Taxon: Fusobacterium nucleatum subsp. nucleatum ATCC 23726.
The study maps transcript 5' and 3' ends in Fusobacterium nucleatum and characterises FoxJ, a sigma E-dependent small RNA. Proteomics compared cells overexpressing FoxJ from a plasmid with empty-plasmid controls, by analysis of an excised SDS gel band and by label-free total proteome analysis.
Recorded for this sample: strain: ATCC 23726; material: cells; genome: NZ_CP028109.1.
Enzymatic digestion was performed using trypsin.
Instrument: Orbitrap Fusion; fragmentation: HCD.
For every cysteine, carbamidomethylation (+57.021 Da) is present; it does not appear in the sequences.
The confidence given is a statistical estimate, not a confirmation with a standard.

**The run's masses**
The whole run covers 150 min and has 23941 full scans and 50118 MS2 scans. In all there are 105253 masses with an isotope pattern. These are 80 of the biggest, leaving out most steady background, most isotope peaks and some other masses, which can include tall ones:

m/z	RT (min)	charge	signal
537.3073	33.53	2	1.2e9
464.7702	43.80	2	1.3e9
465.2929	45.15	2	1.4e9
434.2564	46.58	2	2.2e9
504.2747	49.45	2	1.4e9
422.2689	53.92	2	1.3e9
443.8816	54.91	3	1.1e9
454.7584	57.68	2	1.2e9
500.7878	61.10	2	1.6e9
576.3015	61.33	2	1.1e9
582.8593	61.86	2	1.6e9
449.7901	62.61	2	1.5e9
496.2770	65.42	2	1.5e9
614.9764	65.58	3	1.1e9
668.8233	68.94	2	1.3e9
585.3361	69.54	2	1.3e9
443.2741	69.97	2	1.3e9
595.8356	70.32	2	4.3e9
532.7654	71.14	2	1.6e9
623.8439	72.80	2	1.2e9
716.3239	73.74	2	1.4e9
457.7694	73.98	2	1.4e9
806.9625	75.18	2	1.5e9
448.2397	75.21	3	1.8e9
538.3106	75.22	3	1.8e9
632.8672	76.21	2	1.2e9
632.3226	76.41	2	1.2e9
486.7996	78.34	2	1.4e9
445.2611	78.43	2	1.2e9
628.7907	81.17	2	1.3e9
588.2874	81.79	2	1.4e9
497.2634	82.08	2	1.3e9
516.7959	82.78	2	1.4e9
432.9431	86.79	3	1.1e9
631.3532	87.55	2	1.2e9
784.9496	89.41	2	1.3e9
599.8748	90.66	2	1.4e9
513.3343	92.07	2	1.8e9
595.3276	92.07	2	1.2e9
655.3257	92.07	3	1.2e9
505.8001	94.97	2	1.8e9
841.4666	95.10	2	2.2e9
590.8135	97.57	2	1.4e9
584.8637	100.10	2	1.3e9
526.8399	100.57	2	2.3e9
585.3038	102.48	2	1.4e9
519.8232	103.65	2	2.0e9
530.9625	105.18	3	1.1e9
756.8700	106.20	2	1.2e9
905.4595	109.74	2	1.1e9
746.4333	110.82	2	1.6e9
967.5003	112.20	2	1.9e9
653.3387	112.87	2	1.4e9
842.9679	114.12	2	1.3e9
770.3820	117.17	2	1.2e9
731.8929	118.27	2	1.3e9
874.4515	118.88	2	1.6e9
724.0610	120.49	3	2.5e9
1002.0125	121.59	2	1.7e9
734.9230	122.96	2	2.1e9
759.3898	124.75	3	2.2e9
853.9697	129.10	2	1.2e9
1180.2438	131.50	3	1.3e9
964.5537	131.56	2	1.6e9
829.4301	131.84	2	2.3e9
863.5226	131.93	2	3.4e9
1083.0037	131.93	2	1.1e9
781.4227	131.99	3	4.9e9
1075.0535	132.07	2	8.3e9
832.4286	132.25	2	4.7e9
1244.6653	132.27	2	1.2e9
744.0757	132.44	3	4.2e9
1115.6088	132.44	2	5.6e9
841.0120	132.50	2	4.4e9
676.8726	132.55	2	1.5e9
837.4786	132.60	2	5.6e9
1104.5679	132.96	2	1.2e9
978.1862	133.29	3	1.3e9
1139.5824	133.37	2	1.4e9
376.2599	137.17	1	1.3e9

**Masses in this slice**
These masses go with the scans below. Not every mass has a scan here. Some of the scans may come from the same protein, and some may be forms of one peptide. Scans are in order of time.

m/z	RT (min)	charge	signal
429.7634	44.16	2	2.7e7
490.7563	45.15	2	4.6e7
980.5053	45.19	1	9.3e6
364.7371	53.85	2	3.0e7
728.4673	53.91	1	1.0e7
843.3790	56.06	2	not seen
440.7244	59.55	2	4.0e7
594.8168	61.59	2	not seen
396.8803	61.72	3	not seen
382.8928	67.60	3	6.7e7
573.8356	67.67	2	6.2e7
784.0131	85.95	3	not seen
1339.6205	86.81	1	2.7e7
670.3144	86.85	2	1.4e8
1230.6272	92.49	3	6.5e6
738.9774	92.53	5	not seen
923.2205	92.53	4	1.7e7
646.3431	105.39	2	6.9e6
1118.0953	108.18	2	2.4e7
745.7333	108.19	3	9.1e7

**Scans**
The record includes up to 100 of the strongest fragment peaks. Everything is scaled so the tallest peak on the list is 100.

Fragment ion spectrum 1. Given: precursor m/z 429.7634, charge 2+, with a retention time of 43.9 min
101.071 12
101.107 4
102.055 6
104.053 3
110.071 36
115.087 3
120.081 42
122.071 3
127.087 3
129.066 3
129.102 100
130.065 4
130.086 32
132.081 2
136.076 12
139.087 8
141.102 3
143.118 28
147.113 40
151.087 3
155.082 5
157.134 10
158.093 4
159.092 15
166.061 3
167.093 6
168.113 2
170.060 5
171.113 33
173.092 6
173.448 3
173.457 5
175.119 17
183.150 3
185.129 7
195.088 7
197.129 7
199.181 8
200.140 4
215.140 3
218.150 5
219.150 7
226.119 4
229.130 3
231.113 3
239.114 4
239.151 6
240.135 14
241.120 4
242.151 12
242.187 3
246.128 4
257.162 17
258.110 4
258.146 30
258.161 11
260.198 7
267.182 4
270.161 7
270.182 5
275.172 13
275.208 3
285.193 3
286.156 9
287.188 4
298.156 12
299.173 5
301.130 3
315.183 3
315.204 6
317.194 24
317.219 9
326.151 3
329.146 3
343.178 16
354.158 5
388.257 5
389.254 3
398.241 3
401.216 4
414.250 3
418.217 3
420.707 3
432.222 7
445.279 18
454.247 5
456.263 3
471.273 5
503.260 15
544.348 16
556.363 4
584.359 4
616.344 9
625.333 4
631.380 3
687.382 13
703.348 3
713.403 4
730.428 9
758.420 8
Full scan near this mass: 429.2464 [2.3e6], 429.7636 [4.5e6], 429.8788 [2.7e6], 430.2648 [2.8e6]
Best candidate: KWVGIQK
Confidence: 99%
Ions assigned: y1 at 147.11; y2 at 275.17; y3 at 388.26; y4 at 445.28; y5 at 544.35; y6 at 730.43; b2 at 315.18; b3 at 414.25; b4 at 471.27; b5 at 584.36; y1-H2O at 129.10; y1-NH3 at 130.09; y2-H2O at 257.16; y2-NH3 at 258.15; y6-NH3 at 713.40; b2-NH3 at 298.16; b4-NH3 at 454.25; a1 at 101.11; a2 at 287.19; a5 at 556.36; internal-VGI at 270.18; internal-GIQ at 299.17; internal-WVG at 343.18; internal-VGIQ at 398.24; internal-WVGI at 456.26; immonium Q at 101.07; immonium W at 159.09

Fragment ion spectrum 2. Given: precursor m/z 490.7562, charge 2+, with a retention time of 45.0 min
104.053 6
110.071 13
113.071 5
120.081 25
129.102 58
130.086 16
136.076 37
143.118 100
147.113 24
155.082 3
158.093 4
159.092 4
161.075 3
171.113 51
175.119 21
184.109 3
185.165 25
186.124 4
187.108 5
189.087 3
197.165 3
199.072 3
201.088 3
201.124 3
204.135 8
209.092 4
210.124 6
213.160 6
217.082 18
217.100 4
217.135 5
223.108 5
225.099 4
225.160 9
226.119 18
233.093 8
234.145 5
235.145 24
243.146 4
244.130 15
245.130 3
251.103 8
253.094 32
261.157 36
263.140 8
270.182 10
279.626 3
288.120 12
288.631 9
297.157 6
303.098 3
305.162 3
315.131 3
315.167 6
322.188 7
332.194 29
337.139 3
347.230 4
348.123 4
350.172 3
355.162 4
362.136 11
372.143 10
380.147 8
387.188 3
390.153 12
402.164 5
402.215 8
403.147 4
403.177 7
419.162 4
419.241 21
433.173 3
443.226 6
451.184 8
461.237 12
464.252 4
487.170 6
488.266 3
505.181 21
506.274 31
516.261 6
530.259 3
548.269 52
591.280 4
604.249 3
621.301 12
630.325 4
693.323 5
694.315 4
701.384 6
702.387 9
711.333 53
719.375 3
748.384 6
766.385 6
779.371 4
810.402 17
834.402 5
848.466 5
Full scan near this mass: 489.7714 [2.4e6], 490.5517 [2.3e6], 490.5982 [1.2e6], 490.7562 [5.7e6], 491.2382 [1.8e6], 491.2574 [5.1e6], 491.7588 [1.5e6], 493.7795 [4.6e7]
Best candidate: GLVYSEANK
Confidence: 99%
Ions assigned: y1 at 147.11; y2 at 261.16; y3 at 332.19; y4 at 461.24; y5 at 548.27; y6 at 711.33; y7 at 810.40; b2 at 171.11; b3 at 270.18; b8 at 834.40; y1-H2O at 129.10; y1-NH3 at 130.09; y2-H2O at 243.15; y2-NH3 at 244.13; y3-NH3 at 315.17; y4-H2O at 443.23; y5-H2O at 530.26; y6-H2O at 693.32; a2 at 143.12; internal-LV-CO at 185.17; internal-SE-CO at 189.09; internal-SE-H2O at 199.07; internal-EA at 201.09; internal-LV at 213.16; internal-SE at 217.08; internal-YS-CO at 223.11; internal-YS-H2O at 233.09; internal-VY-CO at 235.15; internal-YS at 251.10; internal-VY at 263.14; internal-SEA at 288.12; internal-EAN at 315.13; internal-VYS at 350.17; internal-YSE-H2O at 362.14; internal-YSE at 380.15; internal-SEAN at 402.16; internal-YSEA at 451.18; immonium Y at 136.08

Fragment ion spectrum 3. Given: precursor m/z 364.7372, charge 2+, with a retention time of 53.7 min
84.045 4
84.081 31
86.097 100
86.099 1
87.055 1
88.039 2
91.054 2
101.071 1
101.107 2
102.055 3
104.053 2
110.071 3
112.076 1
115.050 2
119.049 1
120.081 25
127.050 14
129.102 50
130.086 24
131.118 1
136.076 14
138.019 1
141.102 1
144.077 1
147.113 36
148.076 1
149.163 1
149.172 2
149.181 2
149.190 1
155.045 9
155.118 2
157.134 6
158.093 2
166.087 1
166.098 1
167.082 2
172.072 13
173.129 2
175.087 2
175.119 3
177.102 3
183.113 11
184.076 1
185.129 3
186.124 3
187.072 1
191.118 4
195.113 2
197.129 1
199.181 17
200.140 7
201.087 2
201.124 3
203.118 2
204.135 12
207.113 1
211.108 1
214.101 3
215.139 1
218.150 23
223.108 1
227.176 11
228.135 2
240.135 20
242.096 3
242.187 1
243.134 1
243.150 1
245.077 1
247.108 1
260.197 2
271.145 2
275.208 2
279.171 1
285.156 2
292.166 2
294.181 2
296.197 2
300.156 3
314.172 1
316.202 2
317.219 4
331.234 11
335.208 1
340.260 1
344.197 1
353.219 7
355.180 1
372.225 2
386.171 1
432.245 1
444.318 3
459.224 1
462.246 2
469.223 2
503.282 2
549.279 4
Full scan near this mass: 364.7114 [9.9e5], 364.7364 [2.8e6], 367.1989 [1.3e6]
Best candidate: GNLILAK
Confidence: 95%
Ions assigned: y1 at 147.11; y2 at 218.15; y3 at 331.23; y4 at 444.32; b2 at 172.07; b3 at 285.16; y1-H2O at 129.10; y1-NH3 at 130.09; y2-H2O at 200.14; y2-NH3 at 201.12; b2-NH3 at 155.05; a2 at 144.08; internal-LIL at 340.26; immonium K-NH3 at 84.08; immonium L/I at 86.10; immonium N at 87.06; immonium K at 101.11

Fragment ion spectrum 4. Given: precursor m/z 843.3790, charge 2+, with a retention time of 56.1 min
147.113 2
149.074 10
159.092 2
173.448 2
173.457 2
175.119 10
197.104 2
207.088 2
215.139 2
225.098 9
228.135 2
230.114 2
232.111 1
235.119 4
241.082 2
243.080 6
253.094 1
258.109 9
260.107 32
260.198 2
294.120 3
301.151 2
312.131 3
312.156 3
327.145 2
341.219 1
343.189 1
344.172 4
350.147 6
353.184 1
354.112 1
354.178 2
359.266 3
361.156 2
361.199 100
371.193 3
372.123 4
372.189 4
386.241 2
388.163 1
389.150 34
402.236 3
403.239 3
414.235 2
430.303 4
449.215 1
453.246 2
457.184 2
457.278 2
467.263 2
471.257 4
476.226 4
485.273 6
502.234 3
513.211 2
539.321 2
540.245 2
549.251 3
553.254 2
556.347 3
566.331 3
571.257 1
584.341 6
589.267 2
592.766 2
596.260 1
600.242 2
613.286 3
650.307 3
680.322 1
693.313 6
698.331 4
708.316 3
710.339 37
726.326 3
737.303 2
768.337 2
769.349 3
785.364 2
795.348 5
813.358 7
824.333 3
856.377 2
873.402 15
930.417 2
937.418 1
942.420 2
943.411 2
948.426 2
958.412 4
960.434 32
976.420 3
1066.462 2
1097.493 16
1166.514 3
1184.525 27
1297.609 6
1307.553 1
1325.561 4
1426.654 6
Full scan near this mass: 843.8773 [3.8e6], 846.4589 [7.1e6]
Best candidate: MQEISHSYPHDWR
Confidence: 99%
Ions assigned: y1 at 175.12; y2 at 361.20; y3 at 476.23; y4 at 613.29; y5 at 710.34; y6 at 873.40; y7 at 960.43; y8 at 1097.49; y8(2+) at 549.25; y9 at 1184.53; y9(2+) at 592.77; y10 at 1297.61; y11 at 1426.65; b2 at 260.11; b3 at 389.15; b4 at 502.23; b5 at 589.27; b6 at 726.33; b7 at 813.36; b8 at 976.42; b11 at 1325.56; y2-H2O at 343.19; y2-NH3 at 344.17; y4-NH3 at 596.26; y5-NH3 at 693.31; y6-NH3 at 856.38; y7-H2O at 942.42; y7-NH3 at 943.41; y8-H2O(2+) at 540.25; y9-H2O at 1166.51; y12-NH3(2+) at 769.35; b2-NH3 at 243.08; b3-NH3 at 372.12; b5-H2O at 571.26; b6-H2O at 708.32; b7-H2O at 795.35; b8-H2O at 958.41; b11-H2O at 1307.55; a2 at 232.11; a3 at 361.16; a6 at 698.33; a7 at 785.36; a8 at 948.43; internal-SH-CO at 197.10; internal-SH-H2O at 207.09; internal-SH at 225.10; internal-QE-CO at 230.11; internal-PH at 235.12; internal-HD at 253.09; internal-QE at 258.11; internal-SHS-H2O at 294.12; internal-SHS at 312.13; internal-PHD at 350.15; internal-QEI-H2O at 353.18; internal-QEI at 371.19; internal-HSY at 388.16; internal-YPHD at 513.21; immonium W at 159.09

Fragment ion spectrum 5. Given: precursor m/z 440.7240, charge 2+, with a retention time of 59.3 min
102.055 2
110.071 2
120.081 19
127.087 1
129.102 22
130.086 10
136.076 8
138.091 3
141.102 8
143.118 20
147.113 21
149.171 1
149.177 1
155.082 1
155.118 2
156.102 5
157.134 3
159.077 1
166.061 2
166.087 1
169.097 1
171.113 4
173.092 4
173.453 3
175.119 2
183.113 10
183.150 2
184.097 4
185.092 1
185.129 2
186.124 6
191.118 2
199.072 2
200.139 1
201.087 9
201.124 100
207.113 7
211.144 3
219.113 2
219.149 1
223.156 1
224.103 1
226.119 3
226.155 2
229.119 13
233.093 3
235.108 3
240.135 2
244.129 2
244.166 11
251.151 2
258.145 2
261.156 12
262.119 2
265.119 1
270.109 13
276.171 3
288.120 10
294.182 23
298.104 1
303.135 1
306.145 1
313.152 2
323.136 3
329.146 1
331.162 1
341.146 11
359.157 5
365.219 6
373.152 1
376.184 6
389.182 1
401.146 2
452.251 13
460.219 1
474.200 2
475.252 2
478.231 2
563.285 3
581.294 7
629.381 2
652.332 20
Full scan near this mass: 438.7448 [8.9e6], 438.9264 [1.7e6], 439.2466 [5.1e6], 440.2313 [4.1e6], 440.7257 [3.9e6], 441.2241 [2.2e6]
Best candidate: DLAESAFK
Confidence: 99%
Ions assigned: y1 at 147.11; y2 at 294.18; y3 at 365.22; y4 at 452.25; y5 at 581.29; y6 at 652.33; b2 at 229.12; y1-H2O at 129.10; y1-NH3 at 130.09; y2-H2O at 276.17; y5-H2O at 563.29; a2 at 201.12; internal-LA-CO at 157.13; internal-SA at 159.08; internal-AE-CO at 173.09; internal-LA at 185.13; internal-AF-CO at 191.12; internal-AE at 201.09; internal-AF at 219.11; internal-AES-H2O at 270.11; internal-AES at 288.12; internal-SAF at 306.15; internal-AESA at 359.16; immonium E at 102.06; immonium F at 120.08

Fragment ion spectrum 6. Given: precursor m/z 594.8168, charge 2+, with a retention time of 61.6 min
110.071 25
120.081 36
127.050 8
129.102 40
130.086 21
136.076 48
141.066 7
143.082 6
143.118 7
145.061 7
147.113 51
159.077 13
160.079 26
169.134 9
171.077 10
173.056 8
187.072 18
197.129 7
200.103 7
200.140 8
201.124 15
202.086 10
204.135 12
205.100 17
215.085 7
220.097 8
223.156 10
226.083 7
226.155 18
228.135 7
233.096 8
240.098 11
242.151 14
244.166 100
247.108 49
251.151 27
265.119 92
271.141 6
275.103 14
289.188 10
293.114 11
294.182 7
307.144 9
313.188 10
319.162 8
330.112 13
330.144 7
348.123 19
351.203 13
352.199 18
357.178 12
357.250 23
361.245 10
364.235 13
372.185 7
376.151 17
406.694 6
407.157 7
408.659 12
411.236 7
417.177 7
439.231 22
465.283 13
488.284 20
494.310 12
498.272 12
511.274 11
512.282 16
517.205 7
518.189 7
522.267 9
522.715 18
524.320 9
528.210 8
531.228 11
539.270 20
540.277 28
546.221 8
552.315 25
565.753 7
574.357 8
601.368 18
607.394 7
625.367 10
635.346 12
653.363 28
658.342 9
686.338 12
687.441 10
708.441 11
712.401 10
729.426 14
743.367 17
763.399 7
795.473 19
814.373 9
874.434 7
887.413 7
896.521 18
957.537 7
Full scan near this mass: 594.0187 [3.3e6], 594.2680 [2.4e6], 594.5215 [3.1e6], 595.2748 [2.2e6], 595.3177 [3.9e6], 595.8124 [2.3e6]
Best candidate: EYTSTLHLPK
Confidence: 99%
Ions assigned: y1 at 147.11; y2 at 244.17; y3 at 357.25; y4 at 494.31; y5 at 607.39; y6 at 708.44; y7 at 795.47; y8 at 896.52; b2 at 293.11; y1-H2O at 129.10; y1-NH3 at 130.09; y2-H2O at 226.16; b2-H2O at 275.10; b3-H2O at 376.15; b7-H2O at 814.37; a2 at 265.12; internal-TLH at 352.20; internal-LHL at 364.24; internal-STLH at 439.23; internal-TLHL at 465.28; immonium H at 110.07; immonium Y at 136.08
Likely interfering peptide: MTDIQIAQAAK (2+), giving b2 at 233.10; y3 at 289.19; b3 at 348.12; y5 at 488.28; y6 at 601.37; y7 at 729.43; y9 at 957.54

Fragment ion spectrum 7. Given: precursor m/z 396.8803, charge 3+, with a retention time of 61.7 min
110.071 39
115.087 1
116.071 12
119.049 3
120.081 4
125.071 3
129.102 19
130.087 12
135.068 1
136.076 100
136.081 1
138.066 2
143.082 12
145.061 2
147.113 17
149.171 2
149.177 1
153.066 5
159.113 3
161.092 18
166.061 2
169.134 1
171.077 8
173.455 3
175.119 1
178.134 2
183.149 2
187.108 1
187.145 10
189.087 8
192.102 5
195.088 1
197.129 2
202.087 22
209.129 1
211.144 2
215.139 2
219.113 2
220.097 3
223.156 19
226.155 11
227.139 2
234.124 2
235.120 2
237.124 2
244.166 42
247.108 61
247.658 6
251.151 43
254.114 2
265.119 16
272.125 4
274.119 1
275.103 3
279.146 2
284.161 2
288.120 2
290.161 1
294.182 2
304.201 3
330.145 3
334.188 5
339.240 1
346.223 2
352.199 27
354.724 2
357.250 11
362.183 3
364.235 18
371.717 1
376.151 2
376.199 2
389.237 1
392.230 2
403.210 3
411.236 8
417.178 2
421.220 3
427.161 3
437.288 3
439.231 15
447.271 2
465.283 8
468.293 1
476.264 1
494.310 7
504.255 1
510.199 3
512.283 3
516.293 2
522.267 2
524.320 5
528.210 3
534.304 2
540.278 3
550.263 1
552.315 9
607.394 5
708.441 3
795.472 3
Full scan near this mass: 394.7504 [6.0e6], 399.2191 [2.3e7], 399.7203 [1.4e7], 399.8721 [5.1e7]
The same neutral mass as scan 6, in a different charge state and at about the same time. Shared peaks include that scan's y1, y2, y3, y4, y5, y6 and y7.
Best candidate: EYTSTLHLPK
Confidence: 99%
Ions assigned: y1 at 147.11; y2 at 244.17; y3 at 357.25; y4 at 494.31; y4(2+) at 247.66; y5 at 607.39; y5(2+) at 304.20; y6 at 708.44; y6(2+) at 354.72; y7 at 795.47; y1-H2O at 129.10; y1-NH3 at 130.09; y2-H2O at 226.16; y2-NH3 at 227.14; y3-H2O at 339.24; y7-H2O(2+) at 389.24; b2-H2O at 275.10; b3-H2O at 376.15; a2 at 265.12; internal-TLH-H2O at 334.19; internal-TLH at 352.20; internal-LHL at 364.24; internal-STLH at 439.23; internal-TLHL at 465.28; immonium H at 110.07; immonium Y at 136.08

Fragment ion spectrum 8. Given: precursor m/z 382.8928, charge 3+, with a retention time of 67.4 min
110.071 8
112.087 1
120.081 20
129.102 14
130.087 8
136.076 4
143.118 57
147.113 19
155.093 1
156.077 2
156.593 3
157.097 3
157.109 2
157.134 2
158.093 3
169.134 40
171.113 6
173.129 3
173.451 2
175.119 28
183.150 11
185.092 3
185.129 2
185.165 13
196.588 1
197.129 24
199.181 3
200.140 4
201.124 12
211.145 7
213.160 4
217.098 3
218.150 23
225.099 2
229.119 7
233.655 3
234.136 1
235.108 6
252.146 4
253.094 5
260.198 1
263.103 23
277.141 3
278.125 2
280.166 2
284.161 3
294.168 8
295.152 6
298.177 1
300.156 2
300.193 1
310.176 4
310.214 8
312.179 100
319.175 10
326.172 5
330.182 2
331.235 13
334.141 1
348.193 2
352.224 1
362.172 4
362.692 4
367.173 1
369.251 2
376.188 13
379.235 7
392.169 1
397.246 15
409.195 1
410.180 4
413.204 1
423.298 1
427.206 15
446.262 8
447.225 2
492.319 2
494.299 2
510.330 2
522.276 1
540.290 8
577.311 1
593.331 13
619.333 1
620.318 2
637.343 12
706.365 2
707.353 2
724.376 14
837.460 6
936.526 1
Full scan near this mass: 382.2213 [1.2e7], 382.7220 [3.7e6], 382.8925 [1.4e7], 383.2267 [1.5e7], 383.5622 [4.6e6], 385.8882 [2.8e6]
Best candidate: LPVISPIDHR
Confidence: 50%
Lower-ranked matches: IPVISPIDHR (confidence 50%)
The sequence fits with Ile and with Leu.
Ions assigned, taking the likeliest candidate: y1 at 175.12; y2 at 312.18; y2(2+) at 156.59; y3 at 427.21; y4 at 540.29; y5 at 637.34; y5(2+) at 319.18; y6 at 724.38; y6(2+) at 362.69; y7 at 837.46; y8 at 936.53; b2 at 211.15; b3 at 310.21; b4 at 423.30; b5 at 510.33; y1-H2O at 157.11; y1-NH3 at 158.09; y2-H2O at 294.17; y2-NH3 at 295.15; y3-H2O at 409.20; y3-NH3 at 410.18; y4-H2O at 522.28; y5-H2O at 619.33; y5-NH3 at 620.32; y6-H2O at 706.37; y6-NH3 at 707.35; b5-H2O at 492.32; a2 at 183.15; internal-ISP-H2O at 280.17; internal-ISP at 298.18; internal-VIS at 300.19; internal-PID at 326.17; internal-PVIS at 397.25; internal-SPID at 413.20; internal-PVISP at 494.30; immonium H at 110.07; immonium R-NH3 at 112.09

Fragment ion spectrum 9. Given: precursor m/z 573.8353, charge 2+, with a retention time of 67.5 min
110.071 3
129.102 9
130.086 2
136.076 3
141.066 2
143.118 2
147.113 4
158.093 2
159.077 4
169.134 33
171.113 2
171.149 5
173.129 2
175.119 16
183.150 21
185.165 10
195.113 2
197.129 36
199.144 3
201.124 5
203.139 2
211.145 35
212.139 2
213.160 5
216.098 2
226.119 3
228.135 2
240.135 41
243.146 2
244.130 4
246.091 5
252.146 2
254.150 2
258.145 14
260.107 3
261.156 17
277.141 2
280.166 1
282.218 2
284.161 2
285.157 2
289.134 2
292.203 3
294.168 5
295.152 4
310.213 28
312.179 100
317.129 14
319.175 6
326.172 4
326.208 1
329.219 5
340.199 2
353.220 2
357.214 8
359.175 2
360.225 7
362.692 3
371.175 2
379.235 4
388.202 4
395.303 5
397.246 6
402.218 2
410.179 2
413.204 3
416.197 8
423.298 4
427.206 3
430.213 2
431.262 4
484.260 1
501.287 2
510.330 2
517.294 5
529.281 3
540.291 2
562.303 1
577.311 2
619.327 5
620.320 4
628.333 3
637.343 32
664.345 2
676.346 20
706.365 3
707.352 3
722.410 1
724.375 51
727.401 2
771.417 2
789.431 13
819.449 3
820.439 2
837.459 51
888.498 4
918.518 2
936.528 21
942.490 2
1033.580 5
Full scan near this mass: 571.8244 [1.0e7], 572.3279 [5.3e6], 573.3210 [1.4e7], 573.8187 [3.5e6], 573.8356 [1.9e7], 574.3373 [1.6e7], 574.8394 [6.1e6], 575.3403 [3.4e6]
Best candidate: LPVISPIDHR
Confidence: 50%
Lower-ranked matches: IPVISPIDHR (confidence 50%)
The sequence fits with Ile and with Leu.
Ions assigned, taking the likeliest candidate: y1 at 175.12; y2 at 312.18; y3 at 427.21; y4 at 540.29; y5 at 637.34; y5(2+) at 319.18; y6 at 724.38; y6(2+) at 362.69; y7 at 837.46; y8 at 936.53; y9 at 1033.58; y9(2+) at 517.29; b2 at 211.15; b3 at 310.21; b4 at 423.30; b5 at 510.33; y1-NH3 at 158.09; y2-H2O at 294.17; y2-NH3 at 295.15; y3-NH3 at 410.18; y5-H2O at 619.33; y5-NH3 at 620.32; y6-H2O at 706.37; y6-NH3 at 707.35; y7-H2O at 819.45; y7-NH3 at 820.44; y8-H2O at 918.52; b3-H2O at 292.20; a2 at 183.15; a3 at 282.22; a4 at 395.30; internal-PV-CO at 169.13; internal-IS-CO at 173.13; internal-VI-CO at 185.17; internal-PV at 197.13; internal-IS at 201.12; internal-VI at 213.16; internal-PID at 326.17; internal-PVIS at 397.25; internal-SPID at 413.20; immonium H at 110.07
Likely interfering peptide: GTVVIGGMAVNK (2+), giving y1 at 147.11; b2 at 159.08; b3 at 258.15; y2 at 261.16; b4 at 357.21; y3 at 360.23; y4 at 431.26; y5 at 562.30; y7 at 676.35; y8 at 789.43; y9 at 888.50

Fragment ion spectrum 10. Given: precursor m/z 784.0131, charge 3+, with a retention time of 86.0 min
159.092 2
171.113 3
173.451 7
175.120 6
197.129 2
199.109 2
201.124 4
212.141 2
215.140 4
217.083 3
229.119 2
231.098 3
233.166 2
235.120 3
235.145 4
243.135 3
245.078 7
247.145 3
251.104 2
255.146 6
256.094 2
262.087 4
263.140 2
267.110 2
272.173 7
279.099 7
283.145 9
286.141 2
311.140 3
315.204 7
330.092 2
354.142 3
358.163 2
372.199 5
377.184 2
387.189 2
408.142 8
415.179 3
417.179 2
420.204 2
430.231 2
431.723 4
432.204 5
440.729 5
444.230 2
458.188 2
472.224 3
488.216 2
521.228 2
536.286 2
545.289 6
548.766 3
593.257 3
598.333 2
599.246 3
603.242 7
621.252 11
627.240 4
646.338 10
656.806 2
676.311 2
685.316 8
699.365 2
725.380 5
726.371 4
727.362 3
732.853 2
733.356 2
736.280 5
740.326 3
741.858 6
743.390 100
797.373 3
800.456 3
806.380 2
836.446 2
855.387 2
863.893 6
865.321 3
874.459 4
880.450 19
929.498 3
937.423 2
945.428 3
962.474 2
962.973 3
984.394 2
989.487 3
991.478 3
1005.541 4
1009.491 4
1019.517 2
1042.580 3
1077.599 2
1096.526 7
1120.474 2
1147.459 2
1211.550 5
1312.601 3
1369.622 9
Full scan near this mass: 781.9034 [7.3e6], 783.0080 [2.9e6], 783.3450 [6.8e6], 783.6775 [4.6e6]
Best candidate: CWKYDELGSDSEHPTLCPR
Confidence: 99%
Ions assigned: y1 at 175.12; y2 at 272.17; y3 at 432.20; y4 at 545.29; y5 at 646.34; y6 at 743.39; y6(2+) at 372.20; y7 at 880.45; y7(2+) at 440.73; y8 at 1009.49; y9 at 1096.53; y9(2+) at 548.77; y10 at 1211.55; y2-NH3 at 255.15; y3-NH3 at 415.18; y6-H2O at 725.38; y7-H2O(2+) at 431.72; y8-H2O at 991.48; b3-NH3 at 458.19; b4-NH3 at 621.25; b5-NH3 at 736.28; b6-NH3 at 865.32; internal-LG at 171.11; internal-TL-H2O at 197.13; internal-PT at 199.11; internal-TL at 215.14; internal-SE at 217.08; internal-HP at 235.12; internal-EL at 243.14; internal-DE at 245.08; internal-YD-CO at 251.10; internal-EH at 267.11; internal-YD at 279.10; internal-SEH at 354.14; internal-DEL at 358.16; internal-ELGS at 387.19; internal-YDE at 408.14; internal-PTLC at 472.22; internal-YDEL at 521.23; immonium W at 159.09

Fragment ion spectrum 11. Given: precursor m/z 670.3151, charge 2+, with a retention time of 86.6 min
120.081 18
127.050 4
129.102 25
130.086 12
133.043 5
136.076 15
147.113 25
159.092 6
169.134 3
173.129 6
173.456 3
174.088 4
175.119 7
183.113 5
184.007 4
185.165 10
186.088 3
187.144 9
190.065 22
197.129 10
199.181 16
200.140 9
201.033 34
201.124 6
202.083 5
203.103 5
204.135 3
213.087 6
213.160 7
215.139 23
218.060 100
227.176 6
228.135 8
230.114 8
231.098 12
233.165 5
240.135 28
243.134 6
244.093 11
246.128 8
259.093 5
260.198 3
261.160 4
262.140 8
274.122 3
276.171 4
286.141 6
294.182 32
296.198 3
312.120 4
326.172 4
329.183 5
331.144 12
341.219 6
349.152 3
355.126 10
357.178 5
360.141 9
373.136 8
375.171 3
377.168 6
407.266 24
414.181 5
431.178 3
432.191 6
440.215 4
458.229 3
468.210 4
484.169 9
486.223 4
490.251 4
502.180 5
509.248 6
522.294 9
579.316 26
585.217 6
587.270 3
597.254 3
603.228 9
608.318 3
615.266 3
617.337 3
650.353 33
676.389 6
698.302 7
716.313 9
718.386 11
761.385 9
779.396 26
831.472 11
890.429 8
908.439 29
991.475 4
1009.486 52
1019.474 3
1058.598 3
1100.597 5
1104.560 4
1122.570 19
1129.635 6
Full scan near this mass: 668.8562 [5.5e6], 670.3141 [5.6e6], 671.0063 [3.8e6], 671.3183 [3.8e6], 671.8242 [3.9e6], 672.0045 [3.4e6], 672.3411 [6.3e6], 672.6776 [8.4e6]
Best candidate: GCLTEEAGDLFK
Confidence: 99%
Ions assigned: y1 at 147.11; y2 at 294.18; y3 at 407.27; y4 at 522.29; y5 at 579.32; y6 at 650.35; y7 at 779.40; y8 at 908.44; y9 at 1009.49; y10 at 1122.57; b2 at 218.06; b3 at 331.14; b4 at 432.19; y1-H2O at 129.10; y1-NH3 at 130.09; y2-H2O at 276.17; y7-H2O at 761.39; y8-H2O at 890.43; y9-H2O at 991.48; y10-H2O at 1104.56; b4-H2O at 414.18; a2 at 190.07; internal-LT-CO at 187.14; internal-LT-H2O at 197.13; internal-TE-CO at 203.10; internal-TE-H2O at 213.09; internal-LT at 215.14; internal-TE at 231.10; internal-LF-CO at 233.17; internal-AGD at 244.09; internal-CL-CO at 246.13; internal-EE at 259.09; internal-LF at 261.16; internal-CL at 274.12; internal-GDL at 286.14; internal-AGDL at 357.18; internal-TEE at 360.14; internal-EAGD at 373.14; internal-CLT at 375.17; internal-TEEA at 431.18; immonium F at 120.08; immonium C(cam) at 133.04

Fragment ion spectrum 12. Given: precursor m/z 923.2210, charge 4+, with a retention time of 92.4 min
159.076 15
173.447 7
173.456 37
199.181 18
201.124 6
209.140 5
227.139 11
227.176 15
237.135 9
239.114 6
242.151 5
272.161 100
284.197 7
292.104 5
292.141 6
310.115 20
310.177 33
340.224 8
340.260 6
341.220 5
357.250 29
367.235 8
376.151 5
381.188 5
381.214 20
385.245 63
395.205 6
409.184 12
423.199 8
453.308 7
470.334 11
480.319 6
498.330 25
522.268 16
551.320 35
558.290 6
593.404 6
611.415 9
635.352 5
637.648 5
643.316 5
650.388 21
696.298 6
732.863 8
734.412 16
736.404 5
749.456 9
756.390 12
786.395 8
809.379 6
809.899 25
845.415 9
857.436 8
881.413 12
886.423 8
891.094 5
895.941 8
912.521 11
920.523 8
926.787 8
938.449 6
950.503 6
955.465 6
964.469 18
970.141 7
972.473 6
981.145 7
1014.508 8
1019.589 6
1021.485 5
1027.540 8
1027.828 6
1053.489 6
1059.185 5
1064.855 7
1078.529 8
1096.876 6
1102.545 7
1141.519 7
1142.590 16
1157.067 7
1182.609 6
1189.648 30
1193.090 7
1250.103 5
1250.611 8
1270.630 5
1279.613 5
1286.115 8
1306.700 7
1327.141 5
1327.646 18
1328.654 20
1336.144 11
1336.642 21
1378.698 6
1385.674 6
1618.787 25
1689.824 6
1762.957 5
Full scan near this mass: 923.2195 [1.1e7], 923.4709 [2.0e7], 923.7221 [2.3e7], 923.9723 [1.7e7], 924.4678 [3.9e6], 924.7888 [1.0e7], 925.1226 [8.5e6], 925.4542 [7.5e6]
Best candidate: TGLIILGDHVTADAGTGAVHTAPGHGQDDYVVGLAYK
Confidence: 99%
Ions assigned: y2 at 310.18; y3 at 381.21; y5 at 551.32; y6 at 650.39; y7 at 749.46; y8 at 912.52; y9 at 1027.54; y11 at 1270.63; y12 at 1327.65; y13(2+) at 732.86; y15 at 1618.79; y15(2+) at 809.90; y16 at 1689.82; y16(2+) at 845.42; y17(2+) at 895.94; y18(2+) at 964.47; y18(3+) at 643.32; y23(2+) at 1157.07; y25(2+) at 1250.10; y27(2+) at 1336.14; y27(3+) at 891.09; y28(2+) at 1385.67; y32(3+) at 1064.86; y33(3+) at 1102.55; b2 at 159.08; b3 at 272.16; b4 at 385.25; b5 at 498.33; b6 at 611.42; b9 at 920.52; b10 at 1019.59; b13 at 1306.70; b20(2+) at 950.50; b29(3+) at 926.79; b30(3+) at 981.15; y18-H2O(2+) at 955.47; y27-H2O(2+) at 1327.14; b4-H2O at 367.24; b5-H2O at 480.32; b6-H2O at 593.40; a4 at 357.25; a5 at 470.33; internal-LI-CO at 199.18; internal-VT at 201.12; internal-HV-CO at 209.14; internal-LI at 227.18; internal-HV at 237.14; internal-HT at 239.11; internal-GLA at 242.15; internal-GLI at 284.20; internal-PGH at 292.14; internal-GDH at 310.12; internal-LII at 340.26; internal-VGLA at 341.22; internal-GDHV at 409.18; internal-LGDH at 423.20; y25(2+) 13C at 1250.61; y12 13C at 1328.65; y27(2+) 13C at 1336.64

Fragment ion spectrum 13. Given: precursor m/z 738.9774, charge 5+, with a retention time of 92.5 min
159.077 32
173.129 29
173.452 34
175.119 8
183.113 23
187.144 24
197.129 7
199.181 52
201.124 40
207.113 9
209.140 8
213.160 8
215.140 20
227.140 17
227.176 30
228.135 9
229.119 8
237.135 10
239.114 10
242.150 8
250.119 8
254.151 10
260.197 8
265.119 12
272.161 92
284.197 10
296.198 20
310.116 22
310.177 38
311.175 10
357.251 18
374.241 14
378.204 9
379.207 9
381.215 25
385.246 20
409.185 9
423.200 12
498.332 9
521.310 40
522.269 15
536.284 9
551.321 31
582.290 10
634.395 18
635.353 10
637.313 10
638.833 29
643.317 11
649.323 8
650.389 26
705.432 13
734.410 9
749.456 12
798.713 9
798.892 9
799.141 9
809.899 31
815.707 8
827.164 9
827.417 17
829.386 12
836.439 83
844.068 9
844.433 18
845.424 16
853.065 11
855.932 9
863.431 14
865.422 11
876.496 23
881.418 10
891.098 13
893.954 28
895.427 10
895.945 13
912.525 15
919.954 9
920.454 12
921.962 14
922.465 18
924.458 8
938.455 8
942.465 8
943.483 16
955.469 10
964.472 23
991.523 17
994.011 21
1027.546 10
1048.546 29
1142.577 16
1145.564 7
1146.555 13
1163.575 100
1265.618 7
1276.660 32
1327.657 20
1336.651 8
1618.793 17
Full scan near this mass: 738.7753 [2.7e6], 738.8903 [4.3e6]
Best candidate: TGLIILGDHVTADAGTGAVHTAPGHGQDDYVVGLAYK selected as M+1
Confidence: 99%
Ions assigned: y2 at 310.18; y3 at 381.22; y5 at 551.32; y6 at 650.39; y7 at 749.46; y8 at 912.53; y9 at 1027.55; y10 at 1142.58; y12 at 1327.66; y15 at 1618.79; y15(2+) at 809.90; y16(2+) at 845.42; y17(2+) at 895.95; y18(2+) at 964.47; y18(3+) at 643.32; y27(3+) at 891.10; b2 at 159.08; b3 at 272.16; b4 at 385.25; b5 at 498.33; y18-H2O(2+) at 955.47; b3-H2O at 254.15; a4 at 357.25; internal-GAV at 228.14; internal-GLA at 242.15; internal-GLI at 284.20; internal-GDH at 310.12; internal-GDHV at 409.19; internal-LGDH at 423.20

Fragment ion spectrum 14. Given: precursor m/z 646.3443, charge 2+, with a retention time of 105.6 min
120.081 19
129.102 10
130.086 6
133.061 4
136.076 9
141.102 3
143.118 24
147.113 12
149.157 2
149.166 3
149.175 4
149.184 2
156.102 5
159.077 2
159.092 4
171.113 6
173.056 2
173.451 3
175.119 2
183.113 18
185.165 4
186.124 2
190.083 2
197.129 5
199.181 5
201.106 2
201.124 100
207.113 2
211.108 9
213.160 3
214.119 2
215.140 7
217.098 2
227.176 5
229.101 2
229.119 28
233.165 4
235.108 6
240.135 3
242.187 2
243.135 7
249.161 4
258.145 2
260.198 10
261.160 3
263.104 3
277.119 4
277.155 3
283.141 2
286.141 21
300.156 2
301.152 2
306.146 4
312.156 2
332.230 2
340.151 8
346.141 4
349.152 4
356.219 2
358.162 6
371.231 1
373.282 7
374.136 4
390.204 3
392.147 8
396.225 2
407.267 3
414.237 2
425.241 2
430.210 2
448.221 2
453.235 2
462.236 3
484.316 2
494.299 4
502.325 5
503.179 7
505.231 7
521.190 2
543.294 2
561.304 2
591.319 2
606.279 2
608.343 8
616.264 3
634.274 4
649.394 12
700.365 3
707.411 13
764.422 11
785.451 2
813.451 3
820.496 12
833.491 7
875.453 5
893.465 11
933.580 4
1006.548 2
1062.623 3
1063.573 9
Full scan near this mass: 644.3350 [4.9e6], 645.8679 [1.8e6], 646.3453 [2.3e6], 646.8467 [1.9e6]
Best candidate: DIGIEN(+0.98)FELIK
Confidence: 99%
Ions assigned: y1 at 147.11; y2 at 260.20; y3 at 373.28; y4 at 502.33; y5 at 649.39; y6 at 764.42; y7 at 893.47; y8 at 1006.55; y9 at 1063.57; b2 at 229.12; b3 at 286.14; y1-H2O at 129.10; y1-NH3 at 130.09; y2-H2O at 242.19; y4-H2O at 484.32; y7-H2O at 875.45; b2-H2O at 211.11; a2 at 201.12; a3 at 258.15; internal-IG-CO at 143.12; internal-IG at 171.11; internal-LI-CO at 199.18; internal-IE-CO at 215.14; internal-LI at 227.18; internal-N(+0.98)F-CO at 235.11; internal-IE at 243.14; internal-N(+0.98)F at 263.10; internal-FE at 277.12; internal-GIE at 300.16; internal-IEN(+0.98)-H2O at 340.15; internal-ELI at 356.22; internal-IEN(+0.98) at 358.16; internal-EN(+0.98)F-H2O at 374.14; internal-FEL at 390.20; internal-EN(+0.98)F at 392.15; internal-IEN(+0.98)F at 505.23; internal-EN(+0.98)FE at 521.19; immonium F at 120.08

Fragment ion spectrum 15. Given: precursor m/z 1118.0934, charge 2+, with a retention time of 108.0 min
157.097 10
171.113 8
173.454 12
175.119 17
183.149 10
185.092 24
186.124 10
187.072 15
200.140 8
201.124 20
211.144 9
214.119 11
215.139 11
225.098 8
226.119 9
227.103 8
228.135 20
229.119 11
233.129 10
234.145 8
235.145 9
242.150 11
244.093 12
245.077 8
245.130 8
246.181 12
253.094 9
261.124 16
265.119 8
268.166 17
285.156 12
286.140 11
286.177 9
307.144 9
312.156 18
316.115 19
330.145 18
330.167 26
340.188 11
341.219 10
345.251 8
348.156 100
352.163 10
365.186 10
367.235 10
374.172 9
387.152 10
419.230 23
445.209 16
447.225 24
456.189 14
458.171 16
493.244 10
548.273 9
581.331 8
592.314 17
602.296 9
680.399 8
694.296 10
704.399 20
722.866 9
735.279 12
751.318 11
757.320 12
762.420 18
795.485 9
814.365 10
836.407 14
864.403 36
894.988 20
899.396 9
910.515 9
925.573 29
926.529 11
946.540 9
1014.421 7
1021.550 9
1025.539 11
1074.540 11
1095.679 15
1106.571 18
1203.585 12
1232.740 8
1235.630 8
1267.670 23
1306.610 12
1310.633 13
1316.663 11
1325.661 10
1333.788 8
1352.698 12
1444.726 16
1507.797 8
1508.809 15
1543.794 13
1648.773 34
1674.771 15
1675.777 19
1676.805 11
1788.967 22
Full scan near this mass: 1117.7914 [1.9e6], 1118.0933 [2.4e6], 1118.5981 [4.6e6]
Best candidate: SPYVPGWDTHGLPIELQVVK
Confidence: 90%
Ions assigned: y2 at 246.18; y3 at 345.25; y8 at 925.57; y10 at 1095.68; y11 at 1232.74; y12 at 1333.79; y16 at 1788.97; y16(2+) at 894.99; b2 at 185.09; b3 at 348.16; b4 at 447.23; b3-H2O at 330.15; a2 at 157.10; a4 at 419.23; internal-GLP at 268.17; internal-PIE at 340.19; internal-LQV at 341.22; internal-PGWD at 456.19; internal-PIELQ at 581.33; internal-PIELQV at 680.40; internal-PGWDTH at 694.30

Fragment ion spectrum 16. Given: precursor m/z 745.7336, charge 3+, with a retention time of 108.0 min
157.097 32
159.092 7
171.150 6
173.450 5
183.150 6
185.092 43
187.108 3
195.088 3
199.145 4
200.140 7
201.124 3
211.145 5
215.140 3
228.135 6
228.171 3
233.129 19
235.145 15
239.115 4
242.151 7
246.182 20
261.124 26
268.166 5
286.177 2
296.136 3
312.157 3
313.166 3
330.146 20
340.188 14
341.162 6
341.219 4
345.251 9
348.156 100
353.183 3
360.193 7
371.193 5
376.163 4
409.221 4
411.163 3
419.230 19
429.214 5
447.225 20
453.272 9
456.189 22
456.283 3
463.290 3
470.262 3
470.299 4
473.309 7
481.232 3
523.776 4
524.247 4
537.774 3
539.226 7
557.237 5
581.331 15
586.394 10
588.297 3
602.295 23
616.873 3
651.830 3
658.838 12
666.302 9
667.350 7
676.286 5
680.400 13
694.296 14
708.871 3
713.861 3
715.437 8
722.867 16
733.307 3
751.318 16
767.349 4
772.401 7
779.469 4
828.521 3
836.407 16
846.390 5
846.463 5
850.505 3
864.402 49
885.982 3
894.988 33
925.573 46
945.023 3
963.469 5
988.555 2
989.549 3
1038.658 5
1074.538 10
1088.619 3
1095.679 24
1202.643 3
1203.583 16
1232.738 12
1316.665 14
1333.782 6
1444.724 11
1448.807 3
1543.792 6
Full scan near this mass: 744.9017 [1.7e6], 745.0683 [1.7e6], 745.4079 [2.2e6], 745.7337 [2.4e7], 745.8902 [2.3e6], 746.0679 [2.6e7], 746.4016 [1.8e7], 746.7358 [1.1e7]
The same neutral mass as scan 15, in a different charge state and at about the same time. The peaks in common include scan 15's b4, y2, y3, y8, y10, y11, y12 and y16(2+).
Best candidate: SPYVPGWDTHGLPIELQVVK
Confidence: 99%
Ions assigned: y2 at 246.18; y3 at 345.25; y4 at 473.31; y5 at 586.39; y6 at 715.44; y7 at 828.52; y8 at 925.57; y8(2+) at 463.29; y9 at 1038.66; y10 at 1095.68; y11 at 1232.74; y11(2+) at 616.87; y12 at 1333.78; y13 at 1448.81; y15(2+) at 846.46; y16(2+) at 894.99; b2 at 185.09; b3 at 348.16; b4 at 447.23; y2-H2O at 228.17; y4-NH3 at 456.28; y16-H2O(2+) at 885.98; b3-H2O at 330.15; b4-H2O at 429.21; a2 at 157.10; a4 at 419.23; internal-VV-CO at 171.15; internal-LP-CO at 183.15; internal-HG at 195.09; internal-VV at 199.15; internal-QV-CO at 200.14; internal-LP at 211.15; internal-QV at 228.14; internal-PY-CO at 233.13; internal-TH at 239.12; internal-LQ at 242.15; internal-PY at 261.12; internal-GLP at 268.17; internal-THG at 296.14; internal-PIE at 340.19; internal-PGW at 341.16; internal-LQV at 341.22; internal-ELQ-H2O at 353.18; internal-PYV at 360.19; internal-ELQ at 371.19; internal-THGL at 409.22; internal-DTHG at 411.16; internal-LPIE at 453.27; internal-PGWD at 456.19; internal-ELQV at 470.26; internal-PGWDT at 557.24; internal-PIELQ at 581.33; internal-PIELQV at 680.40; internal-PGWDTH at 694.30; immonium W at 159.09

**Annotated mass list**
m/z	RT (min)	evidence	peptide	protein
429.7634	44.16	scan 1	KWVGIQK	ileS
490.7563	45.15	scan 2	GLVYSEANK	ileS
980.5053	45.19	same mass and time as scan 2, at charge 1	GLVYSEANK	ileS
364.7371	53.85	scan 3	GNLILAK	ileS
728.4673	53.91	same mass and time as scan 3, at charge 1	GNLILAK	ileS
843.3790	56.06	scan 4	MQEISHSYPHDWR	ileS
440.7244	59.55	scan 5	DLAESAFK	ileS
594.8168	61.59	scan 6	EYTSTLHLPK	ileS
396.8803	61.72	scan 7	EYTSTLHLPK	ileS
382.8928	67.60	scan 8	LPVISPIDHR (I or L uncertain)	ileS
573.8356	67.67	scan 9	LPVISPIDHR (I or L uncertain)	ileS
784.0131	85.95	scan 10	CWKYDELGSDSEHPTLCPR	a variant or close relative of ileS
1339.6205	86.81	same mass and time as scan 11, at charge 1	GCLTEEAGDLFK	ileS
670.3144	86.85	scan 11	GCLTEEAGDLFK	ileS
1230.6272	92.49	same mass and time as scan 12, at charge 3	TGLIILGDHVTADAGTGAVHTAPGHGQDDYVVGLAYK	ileS
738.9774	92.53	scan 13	TGLIILGDHVTADAGTGAVHTAPGHGQDDYVVGLAYK selected as M+1	ileS
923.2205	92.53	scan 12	TGLIILGDHVTADAGTGAVHTAPGHGQDDYVVGLAYK	ileS
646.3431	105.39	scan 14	DIGIEN(+0.98)FELIK	ileS
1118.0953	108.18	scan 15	SPYVPGWDTHGLPIELQVVK	ileS
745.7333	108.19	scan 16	SPYVPGWDTHGLPIELQVVK	ileS

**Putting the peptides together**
- Scans 1, 2, 3, 4, 5, 6, 7, 8, 9, 10, 11, 12, 13, 14, 15 and 16: 12 peptides of Isoleucine--tRNA ligase (ileS, Q8RH47) or of its close relatives.